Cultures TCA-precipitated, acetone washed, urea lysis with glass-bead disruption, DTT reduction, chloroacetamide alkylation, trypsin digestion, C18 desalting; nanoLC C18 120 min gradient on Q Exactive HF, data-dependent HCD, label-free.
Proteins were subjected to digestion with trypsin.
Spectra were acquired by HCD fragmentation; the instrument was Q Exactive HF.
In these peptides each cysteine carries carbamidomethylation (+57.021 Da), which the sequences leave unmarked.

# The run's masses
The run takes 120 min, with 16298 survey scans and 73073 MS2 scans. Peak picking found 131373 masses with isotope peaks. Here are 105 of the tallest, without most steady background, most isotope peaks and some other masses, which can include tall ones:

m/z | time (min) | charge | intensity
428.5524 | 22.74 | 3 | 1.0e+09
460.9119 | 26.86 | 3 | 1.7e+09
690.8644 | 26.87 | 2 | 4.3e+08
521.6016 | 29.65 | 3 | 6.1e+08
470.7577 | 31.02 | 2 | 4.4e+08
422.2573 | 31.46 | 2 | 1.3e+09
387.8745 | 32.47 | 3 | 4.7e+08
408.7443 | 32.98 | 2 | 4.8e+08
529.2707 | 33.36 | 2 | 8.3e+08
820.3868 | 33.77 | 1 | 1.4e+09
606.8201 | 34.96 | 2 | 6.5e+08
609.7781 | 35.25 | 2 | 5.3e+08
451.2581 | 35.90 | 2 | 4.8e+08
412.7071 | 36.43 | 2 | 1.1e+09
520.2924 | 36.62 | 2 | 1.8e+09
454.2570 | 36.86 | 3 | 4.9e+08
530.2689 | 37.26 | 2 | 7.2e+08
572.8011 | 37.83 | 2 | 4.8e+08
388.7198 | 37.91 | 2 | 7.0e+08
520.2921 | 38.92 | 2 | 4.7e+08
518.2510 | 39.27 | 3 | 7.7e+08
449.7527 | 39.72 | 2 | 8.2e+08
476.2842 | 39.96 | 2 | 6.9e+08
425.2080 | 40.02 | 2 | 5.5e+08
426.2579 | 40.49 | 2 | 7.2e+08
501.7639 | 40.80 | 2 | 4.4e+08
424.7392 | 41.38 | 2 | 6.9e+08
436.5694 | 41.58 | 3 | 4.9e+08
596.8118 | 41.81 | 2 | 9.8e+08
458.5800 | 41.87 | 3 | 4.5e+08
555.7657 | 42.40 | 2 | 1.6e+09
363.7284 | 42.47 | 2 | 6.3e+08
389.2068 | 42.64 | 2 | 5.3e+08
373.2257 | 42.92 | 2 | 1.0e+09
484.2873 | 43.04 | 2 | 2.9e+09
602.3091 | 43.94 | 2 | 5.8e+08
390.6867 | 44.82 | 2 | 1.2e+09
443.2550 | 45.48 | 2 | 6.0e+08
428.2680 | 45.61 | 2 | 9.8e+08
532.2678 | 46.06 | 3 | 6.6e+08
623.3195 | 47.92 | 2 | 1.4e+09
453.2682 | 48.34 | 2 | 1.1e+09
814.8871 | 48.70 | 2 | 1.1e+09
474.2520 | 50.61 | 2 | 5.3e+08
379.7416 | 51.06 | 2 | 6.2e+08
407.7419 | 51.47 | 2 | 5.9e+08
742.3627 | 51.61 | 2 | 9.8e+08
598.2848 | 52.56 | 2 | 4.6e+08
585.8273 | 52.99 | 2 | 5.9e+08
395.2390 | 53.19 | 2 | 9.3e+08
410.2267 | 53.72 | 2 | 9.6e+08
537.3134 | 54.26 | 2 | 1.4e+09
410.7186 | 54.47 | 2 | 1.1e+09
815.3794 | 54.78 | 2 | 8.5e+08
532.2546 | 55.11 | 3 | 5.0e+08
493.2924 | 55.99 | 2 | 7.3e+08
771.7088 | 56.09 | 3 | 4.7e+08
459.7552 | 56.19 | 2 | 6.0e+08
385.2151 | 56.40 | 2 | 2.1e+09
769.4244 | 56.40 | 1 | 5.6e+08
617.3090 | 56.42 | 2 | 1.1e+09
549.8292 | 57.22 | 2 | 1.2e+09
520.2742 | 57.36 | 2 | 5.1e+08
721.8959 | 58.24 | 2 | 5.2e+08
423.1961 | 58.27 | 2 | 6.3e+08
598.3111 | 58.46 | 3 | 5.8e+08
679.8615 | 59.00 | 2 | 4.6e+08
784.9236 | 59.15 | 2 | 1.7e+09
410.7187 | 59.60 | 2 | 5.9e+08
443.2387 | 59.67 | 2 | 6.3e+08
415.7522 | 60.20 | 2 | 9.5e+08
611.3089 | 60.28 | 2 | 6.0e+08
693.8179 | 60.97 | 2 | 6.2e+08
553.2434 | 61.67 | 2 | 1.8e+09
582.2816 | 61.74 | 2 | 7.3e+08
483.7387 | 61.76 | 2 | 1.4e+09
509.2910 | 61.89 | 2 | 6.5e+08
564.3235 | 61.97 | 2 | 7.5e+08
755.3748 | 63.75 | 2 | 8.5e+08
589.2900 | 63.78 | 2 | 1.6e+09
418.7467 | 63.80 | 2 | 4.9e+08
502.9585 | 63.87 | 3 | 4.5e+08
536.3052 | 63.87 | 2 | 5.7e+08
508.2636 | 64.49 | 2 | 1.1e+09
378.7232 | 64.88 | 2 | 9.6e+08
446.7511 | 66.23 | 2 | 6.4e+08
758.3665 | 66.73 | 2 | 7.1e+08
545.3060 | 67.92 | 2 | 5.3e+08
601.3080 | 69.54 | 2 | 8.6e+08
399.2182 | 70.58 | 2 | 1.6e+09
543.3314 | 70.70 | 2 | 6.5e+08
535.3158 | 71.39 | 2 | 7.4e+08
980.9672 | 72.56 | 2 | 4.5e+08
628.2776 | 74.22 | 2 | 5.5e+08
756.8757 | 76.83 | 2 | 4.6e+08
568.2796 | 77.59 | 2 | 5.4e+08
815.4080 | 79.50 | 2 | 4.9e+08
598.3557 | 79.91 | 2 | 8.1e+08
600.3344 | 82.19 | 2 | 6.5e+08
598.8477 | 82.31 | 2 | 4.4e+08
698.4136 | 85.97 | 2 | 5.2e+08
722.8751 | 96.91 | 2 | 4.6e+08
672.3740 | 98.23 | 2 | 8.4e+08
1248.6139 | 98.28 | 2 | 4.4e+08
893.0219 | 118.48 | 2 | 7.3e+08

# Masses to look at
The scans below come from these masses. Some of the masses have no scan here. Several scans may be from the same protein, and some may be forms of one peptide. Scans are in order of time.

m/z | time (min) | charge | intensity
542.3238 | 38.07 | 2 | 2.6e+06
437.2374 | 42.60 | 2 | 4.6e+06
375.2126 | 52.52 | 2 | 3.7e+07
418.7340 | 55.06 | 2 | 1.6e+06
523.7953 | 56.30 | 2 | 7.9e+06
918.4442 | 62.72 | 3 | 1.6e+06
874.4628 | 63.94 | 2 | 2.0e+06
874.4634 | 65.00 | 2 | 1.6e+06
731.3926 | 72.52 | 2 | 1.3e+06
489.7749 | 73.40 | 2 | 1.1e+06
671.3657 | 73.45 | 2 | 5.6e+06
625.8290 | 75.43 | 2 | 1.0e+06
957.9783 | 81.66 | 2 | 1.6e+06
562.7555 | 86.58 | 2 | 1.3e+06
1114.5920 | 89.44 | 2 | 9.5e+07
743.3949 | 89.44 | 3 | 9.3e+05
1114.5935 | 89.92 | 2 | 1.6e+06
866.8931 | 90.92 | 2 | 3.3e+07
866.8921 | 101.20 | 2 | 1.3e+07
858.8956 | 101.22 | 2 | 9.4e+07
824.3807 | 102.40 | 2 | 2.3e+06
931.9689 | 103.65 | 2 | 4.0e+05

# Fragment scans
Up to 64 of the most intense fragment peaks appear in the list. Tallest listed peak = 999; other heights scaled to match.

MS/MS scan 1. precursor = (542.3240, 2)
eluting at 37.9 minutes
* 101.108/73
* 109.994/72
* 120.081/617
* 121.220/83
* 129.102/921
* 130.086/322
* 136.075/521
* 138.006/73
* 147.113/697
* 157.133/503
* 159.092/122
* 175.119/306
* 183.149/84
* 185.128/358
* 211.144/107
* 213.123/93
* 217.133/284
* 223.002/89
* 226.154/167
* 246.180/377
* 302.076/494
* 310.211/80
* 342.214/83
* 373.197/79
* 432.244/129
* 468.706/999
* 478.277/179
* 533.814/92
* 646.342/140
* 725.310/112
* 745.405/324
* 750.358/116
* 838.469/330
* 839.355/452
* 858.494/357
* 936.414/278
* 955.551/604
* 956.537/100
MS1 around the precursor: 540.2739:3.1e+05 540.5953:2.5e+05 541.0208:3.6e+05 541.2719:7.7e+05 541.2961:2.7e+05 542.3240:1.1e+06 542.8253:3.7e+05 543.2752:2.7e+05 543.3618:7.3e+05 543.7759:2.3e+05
Assignments: 101.108 a1, 129.102 y1-H2O, 130.086 y1-NH3, 147.113 y1, 226.154 b2, 246.180 y2, 310.211 internal PLV, 432.244 y4, 478.277 y9²⁺, 533.814 precursor-NH3²⁺, 646.342 y6, 745.405 y7, 838.469 b8, 858.494 y8, 955.551 y9
Suggested sequence: KPLVVDGEVK
Estimated probability: 0.99
Other candidates: none close

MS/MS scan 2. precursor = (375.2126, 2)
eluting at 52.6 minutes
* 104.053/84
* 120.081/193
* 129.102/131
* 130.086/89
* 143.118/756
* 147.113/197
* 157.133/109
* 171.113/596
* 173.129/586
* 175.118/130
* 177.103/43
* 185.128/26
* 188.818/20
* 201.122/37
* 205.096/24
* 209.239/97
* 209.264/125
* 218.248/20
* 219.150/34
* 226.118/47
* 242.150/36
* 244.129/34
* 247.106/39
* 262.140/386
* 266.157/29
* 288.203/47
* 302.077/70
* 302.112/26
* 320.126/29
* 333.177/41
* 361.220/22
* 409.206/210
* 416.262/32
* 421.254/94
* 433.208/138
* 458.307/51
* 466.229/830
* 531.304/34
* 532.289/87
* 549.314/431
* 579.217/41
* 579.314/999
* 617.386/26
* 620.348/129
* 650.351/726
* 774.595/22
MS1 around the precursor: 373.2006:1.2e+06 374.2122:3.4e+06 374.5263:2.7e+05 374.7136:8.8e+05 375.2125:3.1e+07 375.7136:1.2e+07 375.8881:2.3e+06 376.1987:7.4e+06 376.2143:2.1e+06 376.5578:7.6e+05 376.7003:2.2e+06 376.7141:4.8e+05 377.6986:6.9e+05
Assignments: nothing assigned
Suggested sequence: no peptide assigned

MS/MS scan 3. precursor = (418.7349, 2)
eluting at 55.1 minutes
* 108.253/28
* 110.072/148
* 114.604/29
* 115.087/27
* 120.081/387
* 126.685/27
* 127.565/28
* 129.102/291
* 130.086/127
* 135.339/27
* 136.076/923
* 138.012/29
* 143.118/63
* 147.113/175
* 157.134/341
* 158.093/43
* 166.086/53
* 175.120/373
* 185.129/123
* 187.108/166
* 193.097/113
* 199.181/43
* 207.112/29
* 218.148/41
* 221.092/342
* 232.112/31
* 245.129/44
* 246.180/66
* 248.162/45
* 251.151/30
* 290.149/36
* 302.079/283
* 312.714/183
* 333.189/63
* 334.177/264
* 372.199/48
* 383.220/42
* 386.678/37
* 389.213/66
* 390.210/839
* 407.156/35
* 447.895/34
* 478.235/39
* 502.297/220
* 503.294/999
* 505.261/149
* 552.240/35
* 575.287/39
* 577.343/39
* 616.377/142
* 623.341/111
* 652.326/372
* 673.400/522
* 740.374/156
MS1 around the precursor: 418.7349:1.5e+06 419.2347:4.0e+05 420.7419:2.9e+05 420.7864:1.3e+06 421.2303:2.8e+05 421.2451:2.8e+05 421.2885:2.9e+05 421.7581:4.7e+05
Assignments: 136.076 immonium Y, 158.093 y1-NH3, 175.120 y1, 193.097 a2, 221.092 b2, 333.189 y3, 334.177 b3, 372.199 y4-H2O, 390.210 y4, 503.294 y5, 616.377 y6, 673.400 y7
Suggested sequence: YGILGTGR
Estimated probability: 0.99
Other candidates: none close

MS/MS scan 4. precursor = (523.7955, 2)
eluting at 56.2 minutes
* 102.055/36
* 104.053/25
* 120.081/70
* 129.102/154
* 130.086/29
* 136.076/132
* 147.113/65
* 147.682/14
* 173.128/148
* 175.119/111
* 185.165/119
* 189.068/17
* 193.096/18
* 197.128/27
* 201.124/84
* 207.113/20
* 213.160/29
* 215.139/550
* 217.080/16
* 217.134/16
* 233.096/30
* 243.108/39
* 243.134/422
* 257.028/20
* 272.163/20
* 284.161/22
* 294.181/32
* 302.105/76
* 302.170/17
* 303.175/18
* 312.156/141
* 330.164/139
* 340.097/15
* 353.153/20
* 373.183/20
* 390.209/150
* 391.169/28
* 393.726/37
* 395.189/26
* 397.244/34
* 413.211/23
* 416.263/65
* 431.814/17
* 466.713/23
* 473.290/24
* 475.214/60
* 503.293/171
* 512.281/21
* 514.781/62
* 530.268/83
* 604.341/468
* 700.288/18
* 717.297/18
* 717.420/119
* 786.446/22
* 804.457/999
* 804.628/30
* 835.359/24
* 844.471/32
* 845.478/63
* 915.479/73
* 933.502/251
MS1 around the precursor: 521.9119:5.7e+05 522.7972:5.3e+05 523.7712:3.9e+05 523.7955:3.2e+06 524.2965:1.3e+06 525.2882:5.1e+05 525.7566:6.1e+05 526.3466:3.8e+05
Assignments: 102.055 immonium E, 173.128 internal SL-CO, 175.119 y1, 201.124 internal SL, 215.139 a2, 217.080 internal ES, 243.134 b2, 302.170 a3, 312.156 b3-H2O, 330.164 b3, 373.183 y3-NH3, 390.209 y3, 393.726 y7-H2O²⁺, 503.293 y4, 604.341 y5, 717.420 y6, 786.446 y7-H2O, 804.457 y7, 933.502 y8
Suggested sequence: IESLTLTNR
Estimated probability: 0.99
Other candidates: none close

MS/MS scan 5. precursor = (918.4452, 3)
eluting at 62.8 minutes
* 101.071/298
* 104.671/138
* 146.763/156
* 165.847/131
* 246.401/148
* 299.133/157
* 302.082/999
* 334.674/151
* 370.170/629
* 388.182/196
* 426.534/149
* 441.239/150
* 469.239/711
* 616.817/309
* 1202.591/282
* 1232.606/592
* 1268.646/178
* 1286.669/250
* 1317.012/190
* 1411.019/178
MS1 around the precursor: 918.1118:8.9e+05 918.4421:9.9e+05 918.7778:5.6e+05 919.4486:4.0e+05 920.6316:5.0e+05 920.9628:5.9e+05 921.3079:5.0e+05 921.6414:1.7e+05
Assignments: nothing assigned
Suggested sequence: unidentified

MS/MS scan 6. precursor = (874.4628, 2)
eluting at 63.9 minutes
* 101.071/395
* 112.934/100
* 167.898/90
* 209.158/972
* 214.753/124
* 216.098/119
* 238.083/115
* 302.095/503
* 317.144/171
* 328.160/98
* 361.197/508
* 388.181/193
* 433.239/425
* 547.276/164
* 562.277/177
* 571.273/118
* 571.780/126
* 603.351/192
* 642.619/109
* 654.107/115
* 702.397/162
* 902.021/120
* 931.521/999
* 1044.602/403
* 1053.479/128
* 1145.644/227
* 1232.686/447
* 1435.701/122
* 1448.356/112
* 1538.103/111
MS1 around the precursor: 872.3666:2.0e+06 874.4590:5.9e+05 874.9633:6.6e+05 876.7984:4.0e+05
Assignments: 101.071 immonium Q, 216.098 internal SQ, 317.144 b3, 328.160 internal QAQ, 388.181 b4, 433.239 y4, 603.351 y6, 931.521 y10, 1044.602 y11, 1145.644 y12, 1232.686 y13
Suggested sequence: TSQAQSTIGTAVAVSQAK
Estimated probability: 0.90
Other candidates: none close

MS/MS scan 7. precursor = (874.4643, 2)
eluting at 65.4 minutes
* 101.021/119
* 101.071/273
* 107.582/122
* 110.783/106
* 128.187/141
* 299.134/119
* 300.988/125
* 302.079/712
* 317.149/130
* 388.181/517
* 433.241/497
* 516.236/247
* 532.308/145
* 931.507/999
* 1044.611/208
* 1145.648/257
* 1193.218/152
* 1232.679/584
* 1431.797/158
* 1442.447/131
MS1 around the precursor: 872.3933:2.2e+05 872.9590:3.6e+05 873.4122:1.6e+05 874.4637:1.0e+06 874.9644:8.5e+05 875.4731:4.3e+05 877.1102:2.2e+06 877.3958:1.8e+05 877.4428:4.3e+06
Same precursor as scan 6, but 2 min later. Shared peaks include that scan's b3, b4, y4, y10, y11, y12 and y13.
Assignments: 101.071 immonium Q, 299.134 b3-H2O, 317.149 b3, 388.181 b4, 433.241 y4, 516.236 b5, 532.308 y5, 931.507 y10, 1044.611 y11, 1145.648 y12, 1232.679 y13, 1431.797 y15
Suggested sequence: TSQAQSTIGTAVAVSQAK
Estimated probability: 0.90
Other candidates: none close

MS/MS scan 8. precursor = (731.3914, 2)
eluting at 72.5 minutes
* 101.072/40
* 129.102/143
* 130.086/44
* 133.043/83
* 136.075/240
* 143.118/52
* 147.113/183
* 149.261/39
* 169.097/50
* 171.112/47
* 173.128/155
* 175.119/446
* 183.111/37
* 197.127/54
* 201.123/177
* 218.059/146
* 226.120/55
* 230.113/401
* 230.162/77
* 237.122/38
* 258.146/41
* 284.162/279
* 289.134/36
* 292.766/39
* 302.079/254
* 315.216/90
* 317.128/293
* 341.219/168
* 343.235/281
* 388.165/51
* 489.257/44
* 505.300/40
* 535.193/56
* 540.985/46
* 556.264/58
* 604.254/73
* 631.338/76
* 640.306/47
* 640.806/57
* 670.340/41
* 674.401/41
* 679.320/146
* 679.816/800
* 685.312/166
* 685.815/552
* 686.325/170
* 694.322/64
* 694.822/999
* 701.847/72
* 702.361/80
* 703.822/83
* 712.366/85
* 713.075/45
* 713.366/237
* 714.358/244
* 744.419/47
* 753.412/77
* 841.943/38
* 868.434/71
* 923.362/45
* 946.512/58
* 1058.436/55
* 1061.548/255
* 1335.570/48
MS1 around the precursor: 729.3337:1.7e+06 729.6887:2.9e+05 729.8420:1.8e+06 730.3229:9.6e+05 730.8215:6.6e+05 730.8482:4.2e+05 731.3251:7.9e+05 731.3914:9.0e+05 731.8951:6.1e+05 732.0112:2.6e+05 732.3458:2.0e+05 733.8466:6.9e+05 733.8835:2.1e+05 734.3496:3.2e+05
Assignments: 101.072 immonium Q, 129.102 y1-H2O, 130.086 y1-NH3, 147.113 y1, 173.128 a2, 183.111 b2-H2O, 201.123 b2, 258.146 y2-NH3, 284.162 b3-H2O, 631.338 y5, 744.419 y6, 946.512 y8, 1061.548 y9
Suggested sequence: LSTVDTTIENLQK
Estimated probability: 0.90
Other candidates: none close

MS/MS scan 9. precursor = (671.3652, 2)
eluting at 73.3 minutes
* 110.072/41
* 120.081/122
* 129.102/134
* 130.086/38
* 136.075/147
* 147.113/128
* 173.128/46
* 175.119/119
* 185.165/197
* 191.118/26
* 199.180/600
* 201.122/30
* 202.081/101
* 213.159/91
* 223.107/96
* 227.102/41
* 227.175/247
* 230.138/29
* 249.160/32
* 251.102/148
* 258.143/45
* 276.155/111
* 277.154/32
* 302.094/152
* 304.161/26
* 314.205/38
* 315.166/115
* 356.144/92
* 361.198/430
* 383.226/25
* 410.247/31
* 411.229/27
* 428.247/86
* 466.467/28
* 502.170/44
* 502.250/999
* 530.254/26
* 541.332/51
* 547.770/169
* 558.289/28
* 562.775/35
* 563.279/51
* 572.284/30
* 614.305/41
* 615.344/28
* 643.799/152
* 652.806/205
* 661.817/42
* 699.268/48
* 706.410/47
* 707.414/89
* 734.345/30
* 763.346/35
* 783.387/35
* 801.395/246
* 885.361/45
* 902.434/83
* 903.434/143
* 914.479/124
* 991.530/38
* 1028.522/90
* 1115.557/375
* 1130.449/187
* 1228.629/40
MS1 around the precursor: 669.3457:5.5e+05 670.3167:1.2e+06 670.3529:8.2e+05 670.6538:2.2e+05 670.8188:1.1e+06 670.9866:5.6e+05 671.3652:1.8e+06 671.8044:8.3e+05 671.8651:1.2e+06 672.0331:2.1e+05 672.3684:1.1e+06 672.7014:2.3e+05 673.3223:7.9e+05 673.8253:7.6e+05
Assignments: 129.102 y1-H2O, 130.086 y1-NH3, 147.113 y1, 173.128 internal LS-CO, 199.180 a2, 201.122 internal LS, 202.081 internal SN, 227.102 internal PE, 227.175 b2, 258.143 y2-H2O, 276.155 y2, 314.205 b3, 315.166 internal LSN, 356.144 internal PEE, 411.229 b4-NH3, 428.247 b4, 502.250 y4, 541.332 b5, 558.289 y10²⁺, 783.387 y7-H2O, 801.395 y7, 914.479 y8, 1028.522 y9, 1115.557 y10, 1228.629 y11
Suggested sequence: LLSNLEGIPEEK
Estimated probability: 0.99
Other candidates: none close

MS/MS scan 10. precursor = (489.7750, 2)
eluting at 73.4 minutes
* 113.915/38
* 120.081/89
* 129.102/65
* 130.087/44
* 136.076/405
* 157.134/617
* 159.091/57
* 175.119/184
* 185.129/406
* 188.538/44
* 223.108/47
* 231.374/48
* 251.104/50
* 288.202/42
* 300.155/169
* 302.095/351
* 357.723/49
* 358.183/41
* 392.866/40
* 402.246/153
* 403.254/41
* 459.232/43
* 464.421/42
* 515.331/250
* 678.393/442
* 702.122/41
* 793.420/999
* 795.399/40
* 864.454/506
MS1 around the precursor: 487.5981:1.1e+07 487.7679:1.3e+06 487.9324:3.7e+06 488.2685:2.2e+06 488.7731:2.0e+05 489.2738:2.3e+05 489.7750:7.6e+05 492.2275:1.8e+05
Assignments: 136.076 immonium Y, 157.134 a2, 175.119 y1, 185.129 b2, 288.202 y2, 300.155 b3, 402.246 y3, 515.331 y4, 678.393 y5, 793.420 y6, 864.454 y7
Suggested sequence: LADYLNIR via the M+1 peak
Estimated probability: 0.99
Other candidates: none close

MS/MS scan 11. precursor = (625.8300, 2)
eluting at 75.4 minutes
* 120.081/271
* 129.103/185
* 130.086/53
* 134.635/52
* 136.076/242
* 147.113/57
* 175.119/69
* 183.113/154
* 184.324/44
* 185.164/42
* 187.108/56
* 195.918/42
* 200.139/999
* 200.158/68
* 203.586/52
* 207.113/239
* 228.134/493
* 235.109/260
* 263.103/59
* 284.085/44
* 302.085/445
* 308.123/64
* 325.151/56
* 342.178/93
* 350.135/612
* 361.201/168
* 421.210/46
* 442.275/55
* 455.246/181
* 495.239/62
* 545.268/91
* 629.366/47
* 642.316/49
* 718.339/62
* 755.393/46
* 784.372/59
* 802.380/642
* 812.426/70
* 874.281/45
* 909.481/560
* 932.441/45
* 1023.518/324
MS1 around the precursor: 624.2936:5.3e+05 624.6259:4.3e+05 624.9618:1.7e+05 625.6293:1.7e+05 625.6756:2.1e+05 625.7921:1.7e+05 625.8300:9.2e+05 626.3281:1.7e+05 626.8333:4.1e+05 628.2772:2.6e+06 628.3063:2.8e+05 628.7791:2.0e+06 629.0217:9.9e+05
Assignments: 120.081 immonium F, 129.103 y1-H2O, 130.086 y1-NH3, 136.076 immonium Y, 147.113 y1, 200.139 a2, 228.134 b2, 325.151 b3-NH3, 342.178 b3, 455.246 y8²⁺, 545.268 internal PGLNY, 642.316 y5, 812.426 y7, 909.481 y8, 1023.518 y9
Suggested sequence: NINPGLNYFAK
Estimated probability: 0.90
Other candidates: none close

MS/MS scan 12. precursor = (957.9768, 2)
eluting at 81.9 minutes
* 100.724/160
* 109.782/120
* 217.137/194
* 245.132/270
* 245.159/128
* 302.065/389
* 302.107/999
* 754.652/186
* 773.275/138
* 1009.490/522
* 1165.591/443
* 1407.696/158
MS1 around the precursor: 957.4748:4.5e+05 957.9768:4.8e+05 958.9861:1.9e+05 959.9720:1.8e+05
Assignments: 217.137 a2, 245.132 b2, 1009.490 y9, 1165.591 y11
Suggested sequence: MIINNYGVVTNASNFEK via the M+1 peak
Estimated probability: 0.60
Other candidates: none close

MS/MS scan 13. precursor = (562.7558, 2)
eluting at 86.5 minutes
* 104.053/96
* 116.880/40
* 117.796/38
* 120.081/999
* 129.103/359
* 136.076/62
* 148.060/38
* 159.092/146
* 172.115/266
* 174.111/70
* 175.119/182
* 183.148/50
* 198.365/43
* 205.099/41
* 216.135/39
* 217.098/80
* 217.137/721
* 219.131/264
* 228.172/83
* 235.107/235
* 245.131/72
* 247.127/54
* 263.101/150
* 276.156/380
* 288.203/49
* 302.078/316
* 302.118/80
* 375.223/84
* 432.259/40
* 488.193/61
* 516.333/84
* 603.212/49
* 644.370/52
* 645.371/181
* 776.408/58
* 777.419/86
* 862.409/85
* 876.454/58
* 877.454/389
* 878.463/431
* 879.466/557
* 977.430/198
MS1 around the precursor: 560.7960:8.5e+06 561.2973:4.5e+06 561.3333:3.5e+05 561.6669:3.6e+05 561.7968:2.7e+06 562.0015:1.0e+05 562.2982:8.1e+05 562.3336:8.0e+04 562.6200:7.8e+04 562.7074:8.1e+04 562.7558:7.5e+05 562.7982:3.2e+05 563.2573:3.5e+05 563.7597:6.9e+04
Assignments: 120.081 immonium F, 148.060 y1, 159.092 immonium W, 235.107 a2, 263.101 b2, 276.156 y2, 375.223 y3, 488.193 internal DWW, 862.409 y6, 977.430 y7
Suggested sequence: FDDWWVKE
Estimated probability: 0.99
Other candidates: none close

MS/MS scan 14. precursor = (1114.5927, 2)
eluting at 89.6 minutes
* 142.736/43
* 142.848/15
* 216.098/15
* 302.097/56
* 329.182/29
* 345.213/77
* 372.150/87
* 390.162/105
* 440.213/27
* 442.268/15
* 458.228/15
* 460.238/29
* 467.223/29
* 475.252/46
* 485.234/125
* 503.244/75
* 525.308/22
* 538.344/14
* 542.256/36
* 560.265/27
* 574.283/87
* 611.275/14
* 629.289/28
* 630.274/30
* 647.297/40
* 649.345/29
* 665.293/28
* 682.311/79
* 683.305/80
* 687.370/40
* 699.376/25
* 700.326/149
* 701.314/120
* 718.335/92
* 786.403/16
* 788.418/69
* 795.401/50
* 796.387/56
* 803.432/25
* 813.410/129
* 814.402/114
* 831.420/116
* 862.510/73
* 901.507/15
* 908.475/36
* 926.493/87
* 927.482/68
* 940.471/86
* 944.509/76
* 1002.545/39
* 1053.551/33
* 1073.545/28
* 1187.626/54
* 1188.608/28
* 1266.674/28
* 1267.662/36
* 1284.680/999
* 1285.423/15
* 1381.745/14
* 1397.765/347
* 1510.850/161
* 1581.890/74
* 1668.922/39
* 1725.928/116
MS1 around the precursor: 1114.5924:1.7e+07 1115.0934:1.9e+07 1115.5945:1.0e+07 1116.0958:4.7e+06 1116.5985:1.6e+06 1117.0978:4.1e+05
Assignments: 216.098 internal NT, 329.182 internal NTL, 345.213 y3, 372.150 b4-H2O, 390.162 b4, 440.213 internal INDP, 442.268 internal LTIN, 460.238 y4, 475.252 a5, 485.234 b5-H2O, 503.244 b5, 542.256 b6-H2O, 560.265 b6, 574.283 y5, 629.289 b7-H2O, 630.274 b7-NH3, 647.297 b7, 687.370 y6, 699.376 y13²⁺, 700.326 b8-H2O, 701.314 b8-NH3, 718.335 b8, 788.418 y7, 813.410 b9-H2O, 814.402 b9-NH3, 831.420 b9, 901.507 y8, 926.493 b10-H2O, 927.482 b10-NH3, 944.509 b10, 1002.545 y9, 1187.626 y11, 1266.674 y12-H2O, 1267.662 y12-NH3, 1284.680 y12, 1397.765 y13, 1510.850 y14, 1581.890 y15, 1668.922 y16, 1725.928 y17
Suggested sequence: SSNTLGSAILPGQTLTINDPTK
Estimated probability: 0.99
Other candidates: none close

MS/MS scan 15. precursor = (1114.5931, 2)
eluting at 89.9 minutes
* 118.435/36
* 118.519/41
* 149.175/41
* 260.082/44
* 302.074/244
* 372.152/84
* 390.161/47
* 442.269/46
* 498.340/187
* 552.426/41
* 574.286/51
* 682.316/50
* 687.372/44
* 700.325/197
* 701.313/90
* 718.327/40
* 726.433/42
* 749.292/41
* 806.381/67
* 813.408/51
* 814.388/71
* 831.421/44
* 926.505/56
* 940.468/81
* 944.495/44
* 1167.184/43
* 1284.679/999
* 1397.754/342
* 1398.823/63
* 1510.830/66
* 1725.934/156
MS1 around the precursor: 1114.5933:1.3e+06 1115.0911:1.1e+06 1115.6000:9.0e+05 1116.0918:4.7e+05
The same precursor as scan 14 and at about the same time. Shared peaks include scan 14's b9, b10, y5, y6, y12, y13, y14 and y17.
Assignments: 372.152 b4-H2O, 390.161 b4, 574.286 y5, 687.372 y6, 700.325 b8-H2O, 701.313 b8-NH3, 718.327 b8, 813.408 b9-H2O, 814.388 b9-NH3, 831.421 b9, 926.505 b10-H2O, 944.495 b10, 1284.679 y12, 1397.754 y13, 1510.830 y14, 1725.934 y17
Suggested sequence: SSNTLGSAILPGQTLTINDPTK
Estimated probability: 0.90
Other candidates: none close

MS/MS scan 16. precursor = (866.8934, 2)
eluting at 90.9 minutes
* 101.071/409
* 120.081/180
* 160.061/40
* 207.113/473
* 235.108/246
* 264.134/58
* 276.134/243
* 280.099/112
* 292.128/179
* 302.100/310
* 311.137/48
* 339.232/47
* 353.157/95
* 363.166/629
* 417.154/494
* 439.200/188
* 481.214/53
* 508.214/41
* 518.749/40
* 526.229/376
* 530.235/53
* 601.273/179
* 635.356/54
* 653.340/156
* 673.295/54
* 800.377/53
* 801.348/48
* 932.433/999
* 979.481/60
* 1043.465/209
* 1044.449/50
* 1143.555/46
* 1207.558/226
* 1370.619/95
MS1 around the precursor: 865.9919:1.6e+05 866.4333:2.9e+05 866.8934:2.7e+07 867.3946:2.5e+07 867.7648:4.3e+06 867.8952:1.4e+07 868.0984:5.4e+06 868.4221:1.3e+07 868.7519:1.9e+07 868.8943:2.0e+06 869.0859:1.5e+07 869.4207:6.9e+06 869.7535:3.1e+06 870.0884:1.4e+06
Assignments: 101.071 immonium Q, 120.081 immonium F, 207.113 a2, 235.108 b2, 264.134 internal QY-CO, 276.134 internal FQ, 280.099 y2, 292.128 internal QY, 311.137 internal YF, 353.157 y3-CH4SO, 363.166 b3, 417.154 y3, 439.200 internal FQY, 508.214 b4-H2O, 526.229 b4, 530.235 y4, 601.273 y5, 653.340 internal PSFAIH, 673.295 b5, 801.348 b6, 932.433 y8, 1043.465 y9-NH3, 1143.555 y10-CH4SO, 1207.558 y10, 1370.619 y11
Suggested sequence: SFQYFQPSFAIHM[Oxidation]N
Estimated probability: 0.99
Other candidates: none close

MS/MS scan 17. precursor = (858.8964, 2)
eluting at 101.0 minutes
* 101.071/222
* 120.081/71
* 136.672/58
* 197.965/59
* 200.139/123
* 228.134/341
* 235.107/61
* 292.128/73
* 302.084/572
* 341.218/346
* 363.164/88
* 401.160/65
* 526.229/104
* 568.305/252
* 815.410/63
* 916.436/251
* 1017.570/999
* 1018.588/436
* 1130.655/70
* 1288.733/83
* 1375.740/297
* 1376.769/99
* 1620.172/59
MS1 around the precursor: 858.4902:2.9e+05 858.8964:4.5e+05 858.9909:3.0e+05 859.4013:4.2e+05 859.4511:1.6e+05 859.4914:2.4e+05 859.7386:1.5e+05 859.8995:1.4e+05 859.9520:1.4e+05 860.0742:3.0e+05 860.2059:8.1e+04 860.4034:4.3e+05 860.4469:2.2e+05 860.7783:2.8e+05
Against scan 16, this peptide measures about 15.99 Da lighter. Recurring here: scan 16's b2, b3 and b4. Shifted by that mass: that scan's y3 to 401.160, y8 to 916.436.
Assignments: 101.071 immonium Q, 120.081 immonium F, 235.107 b2, 363.164 b3, 401.160 y3, 526.229 b4, 916.436 y8
Suggested sequence: SFQYFQPSFAIHMN
Estimated probability: 0.90
Other candidates: none close

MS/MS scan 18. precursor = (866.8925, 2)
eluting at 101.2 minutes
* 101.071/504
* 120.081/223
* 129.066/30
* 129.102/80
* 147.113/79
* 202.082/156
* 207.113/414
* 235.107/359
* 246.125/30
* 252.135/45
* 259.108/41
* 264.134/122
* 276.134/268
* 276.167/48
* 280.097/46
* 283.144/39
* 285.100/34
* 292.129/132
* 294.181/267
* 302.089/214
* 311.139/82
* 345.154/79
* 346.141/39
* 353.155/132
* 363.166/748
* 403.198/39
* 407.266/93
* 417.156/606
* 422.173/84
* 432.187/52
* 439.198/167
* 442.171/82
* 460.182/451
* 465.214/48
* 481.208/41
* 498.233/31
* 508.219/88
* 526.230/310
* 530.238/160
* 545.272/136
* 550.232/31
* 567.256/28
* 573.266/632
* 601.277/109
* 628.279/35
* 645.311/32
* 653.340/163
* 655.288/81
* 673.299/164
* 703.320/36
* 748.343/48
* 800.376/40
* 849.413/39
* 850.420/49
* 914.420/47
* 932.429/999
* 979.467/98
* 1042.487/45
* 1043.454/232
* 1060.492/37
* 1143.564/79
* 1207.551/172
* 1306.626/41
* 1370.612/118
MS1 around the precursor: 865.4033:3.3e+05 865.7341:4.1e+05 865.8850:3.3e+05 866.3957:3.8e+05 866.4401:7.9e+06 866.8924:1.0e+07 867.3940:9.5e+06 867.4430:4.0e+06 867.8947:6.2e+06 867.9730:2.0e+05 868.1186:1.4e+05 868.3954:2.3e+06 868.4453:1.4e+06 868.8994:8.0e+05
Same precursor as scan 16, but 10 min later. Shared peaks include scan 16's b5, y2, y3, y4, y5, y8, y10 and y11.
Assignments: 101.071 immonium Q, 120.081 immonium F, 207.113 a2, 235.107 b2, 264.134 internal QY-CO, 276.134 internal FQ, 280.097 y2, 283.144 internal YF-CO, 285.100 internal HM[Oxidation], 292.129 internal QY, 311.139 internal YF, 345.154 b3-H2O, 346.141 b3-NH3, 353.155 y3-CH4SO, 363.166 b3, 403.198 internal PSFA, 417.156 y3, 439.198 internal FQY, 498.233 a4, 508.219 b4-H2O, 526.230 b4, 530.238 y4, 567.256 internal QYFQ, 601.277 y5, 653.340 internal PSFAIH, 655.288 b5-H2O, 673.299 b5, 748.343 y6, 914.420 y8-H2O, 932.429 y8, 1042.487 y9-H2O, 1043.454 y9-NH3, 1060.492 y9, 1143.564 y10-CH4SO, 1207.551 y10, 1306.626 y11-CH4SO, 1370.612 y11
Suggested sequence: SFQYFQPSFAIHM[Oxidation]N
Estimated probability: 0.99
Other candidates: none close

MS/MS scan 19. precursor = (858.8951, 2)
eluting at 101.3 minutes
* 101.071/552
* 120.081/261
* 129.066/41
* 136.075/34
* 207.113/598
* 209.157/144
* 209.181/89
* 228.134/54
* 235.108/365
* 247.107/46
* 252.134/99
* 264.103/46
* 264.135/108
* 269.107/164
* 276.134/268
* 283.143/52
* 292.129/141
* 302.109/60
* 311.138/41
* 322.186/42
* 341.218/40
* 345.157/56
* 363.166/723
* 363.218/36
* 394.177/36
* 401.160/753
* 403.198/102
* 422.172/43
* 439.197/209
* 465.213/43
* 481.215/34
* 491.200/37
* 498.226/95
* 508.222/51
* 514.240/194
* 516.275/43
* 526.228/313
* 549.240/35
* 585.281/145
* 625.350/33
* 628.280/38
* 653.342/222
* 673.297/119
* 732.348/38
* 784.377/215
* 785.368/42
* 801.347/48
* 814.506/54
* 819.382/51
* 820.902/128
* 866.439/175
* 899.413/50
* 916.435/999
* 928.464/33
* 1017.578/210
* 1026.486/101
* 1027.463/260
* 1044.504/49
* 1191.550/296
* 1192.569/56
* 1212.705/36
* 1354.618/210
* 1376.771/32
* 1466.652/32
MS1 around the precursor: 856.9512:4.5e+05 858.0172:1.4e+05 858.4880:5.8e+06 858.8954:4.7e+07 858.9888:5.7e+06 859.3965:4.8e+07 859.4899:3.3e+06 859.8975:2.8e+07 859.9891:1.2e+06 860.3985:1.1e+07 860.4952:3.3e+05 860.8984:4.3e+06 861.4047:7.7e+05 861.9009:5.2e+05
The same precursor as scan 17 and at about the same time. The peaks in common include that scan's b2, b3, b4, y3 and y8.
Assignments: 101.071 immonium Q, 120.081 immonium F, 136.075 immonium Y, 207.113 a2, 235.108 b2, 264.103 y2, 264.135 internal QY-CO, 269.107 internal HM, 276.134 internal FQ, 283.143 internal YF-CO, 292.129 internal QY, 311.138 internal YF, 322.186 internal AIH, 345.157 b3-H2O, 363.166 b3, 401.160 y3, 403.198 internal PSFA, 439.197 internal FQY, 508.222 b4-H2O, 514.240 y4, 526.228 b4, 585.281 y5, 653.342 internal PSFAIH, 673.297 b5, 732.348 y6, 819.382 y7, 899.413 y8-NH3, 916.435 y8, 1026.486 y9-H2O, 1027.463 y9-NH3, 1191.550 y10, 1354.618 y11
Suggested sequence: SFQYFQPSFAIHMN
Estimated probability: 0.99
Other candidates: none close

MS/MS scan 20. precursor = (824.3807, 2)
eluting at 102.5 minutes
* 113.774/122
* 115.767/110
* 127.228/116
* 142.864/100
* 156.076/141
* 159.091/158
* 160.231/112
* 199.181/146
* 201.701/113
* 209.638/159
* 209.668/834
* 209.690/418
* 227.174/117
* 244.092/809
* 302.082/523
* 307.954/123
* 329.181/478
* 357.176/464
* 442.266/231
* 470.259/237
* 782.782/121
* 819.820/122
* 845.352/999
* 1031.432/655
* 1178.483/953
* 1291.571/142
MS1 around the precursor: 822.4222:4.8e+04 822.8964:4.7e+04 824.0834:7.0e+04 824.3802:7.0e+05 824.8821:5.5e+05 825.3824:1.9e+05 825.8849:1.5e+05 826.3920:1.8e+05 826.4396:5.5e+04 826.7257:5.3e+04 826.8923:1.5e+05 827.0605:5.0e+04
Assignments: 156.076 y1, 159.091 immonium W, 199.181 internal LL-CO, 227.174 internal LL, 244.092 b3, 329.181 a4, 357.176 b4, 442.266 a5, 470.259 b5, 845.352 y8, 1031.432 y9, 1178.483 y10, 1291.571 y11
Suggested sequence: AGDLLFWGSQGSSWH
Estimated probability: 0.90
Other candidates: none close

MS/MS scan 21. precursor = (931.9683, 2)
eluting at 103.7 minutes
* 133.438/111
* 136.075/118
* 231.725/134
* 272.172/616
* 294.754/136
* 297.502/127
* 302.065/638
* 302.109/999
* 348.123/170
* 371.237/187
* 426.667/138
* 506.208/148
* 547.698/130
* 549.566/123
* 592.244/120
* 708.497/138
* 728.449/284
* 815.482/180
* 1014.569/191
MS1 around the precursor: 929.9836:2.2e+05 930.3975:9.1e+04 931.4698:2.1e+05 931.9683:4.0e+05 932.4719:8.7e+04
Assignments: 272.172 y2, 348.123 b3, 371.237 y3, 728.449 y6, 815.482 y7, 1014.569 y9
Suggested sequence: TMDWNSLQASPIFVPR via the M+1 peak
Estimated probability: 0.90
Other candidates: none close

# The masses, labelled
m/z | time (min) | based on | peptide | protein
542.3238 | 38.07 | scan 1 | KPLVVDGEVK | dITP/XTP pyrophosphatase (A0A3Q8C960)
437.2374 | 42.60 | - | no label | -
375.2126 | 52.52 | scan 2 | no label | -
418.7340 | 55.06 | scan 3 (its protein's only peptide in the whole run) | YGILGTGR | Choloylglycine hydrolase (A0A3Q8CKN1) (rests on one peptide)
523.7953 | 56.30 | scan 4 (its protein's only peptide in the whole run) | IESLTLTNR | Thioredoxin (A0A3S6QMS9) (rests on one peptide)
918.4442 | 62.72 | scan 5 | no label | -
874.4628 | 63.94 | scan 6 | TSQAQSTIGTAVAVSQAK | Peptidoglycan endopeptidase (A0A3S6QRJ6)
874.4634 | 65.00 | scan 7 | TSQAQSTIGTAVAVSQAK | Peptidoglycan endopeptidase (A0A3S6QRJ6)
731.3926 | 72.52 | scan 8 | LSTVDTTIENLQK | ABC transporter substrate-binding protein (A0A3Q8C8N1)
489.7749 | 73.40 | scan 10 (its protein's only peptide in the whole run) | LADYLNIR via the M+1 peak | Choloylglycine hydrolase (A0A3Q8CKN1) (rests on one peptide)
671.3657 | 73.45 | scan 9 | LLSNLEGIPEEK | dITP/XTP pyrophosphatase (A0A3Q8C960)
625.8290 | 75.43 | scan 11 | NINPGLNYFAK | ABC transporter substrate-binding protein (A0A3Q8C8N1)
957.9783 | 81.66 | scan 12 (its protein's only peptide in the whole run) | MIINNYGVVTNASNFEK via the M+1 peak (uncertain) | Choloylglycine hydrolase (A0A3Q8CKN1), if the peptide is right (rests on one peptide)
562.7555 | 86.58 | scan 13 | FDDWWVKE | dITP/XTP pyrophosphatase (A0A3Q8C960)
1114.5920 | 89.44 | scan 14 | SSNTLGSAILPGQTLTINDPTK | Peptidoglycan endopeptidase (A0A3S6QRJ6)
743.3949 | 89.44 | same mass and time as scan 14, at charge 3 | SSNTLGSAILPGQTLTINDPTK | Peptidoglycan endopeptidase (A0A3S6QRJ6)
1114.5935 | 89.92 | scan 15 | SSNTLGSAILPGQTLTINDPTK | Peptidoglycan endopeptidase (A0A3S6QRJ6)
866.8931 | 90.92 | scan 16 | SFQYFQPSFAIHM[Oxidation]N | Peptidoglycan endopeptidase (A0A3S6QRJ6)
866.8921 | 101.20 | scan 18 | SFQYFQPSFAIHM[Oxidation]N | Peptidoglycan endopeptidase (A0A3S6QRJ6)
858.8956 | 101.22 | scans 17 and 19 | SFQYFQPSFAIHMN | Peptidoglycan endopeptidase (A0A3S6QRJ6)
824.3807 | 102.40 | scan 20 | AGDLLFWGSQGSSWH | Peptidoglycan endopeptidase (A0A3S6QRJ6)
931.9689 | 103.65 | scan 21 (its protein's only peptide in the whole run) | TMDWNSLQASPIFVPR via the M+1 peak | Choloylglycine hydrolase (A0A3Q8CKN1) (rests on one peptide)

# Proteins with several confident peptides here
- Scans 1, 9 and 13: 3 peptides of dITP/XTP pyrophosphatase (BSQ49_03790, A0A3Q8C960, Liquorilactobacillus hordei). These scans cover residues 102-113, 130-139 and 192-199 of its 199 residues.
- Scans 3, 10 and 21: 3 peptides of Choloylglycine hydrolase (BSQ49_09075, A0A3Q8CKN1, Liquorilactobacillus hordei). These scans cover residues 19-34, 51-58 and 186-193 of its 320 residues. Scan 12 may belong here too.
- Scans 6, 7, 14, 15, 16, 17, 18, 19 and 20: 4 peptides of Peptidoglycan endopeptidase (BSQ49_11125, A0A3S6QRJ6, Liquorilactobacillus hordei). These scans cover residues 204-225, 370-402 and 426-439 of its 439 residues.
- Scans 8 and 11: 2 peptides of ABC transporter substrate-binding protein (BSQ49_01990, A0A3Q8C8N1, Liquorilactobacillus hordei). These scans cover residues 204-214 and 221-233 of its 361 residues.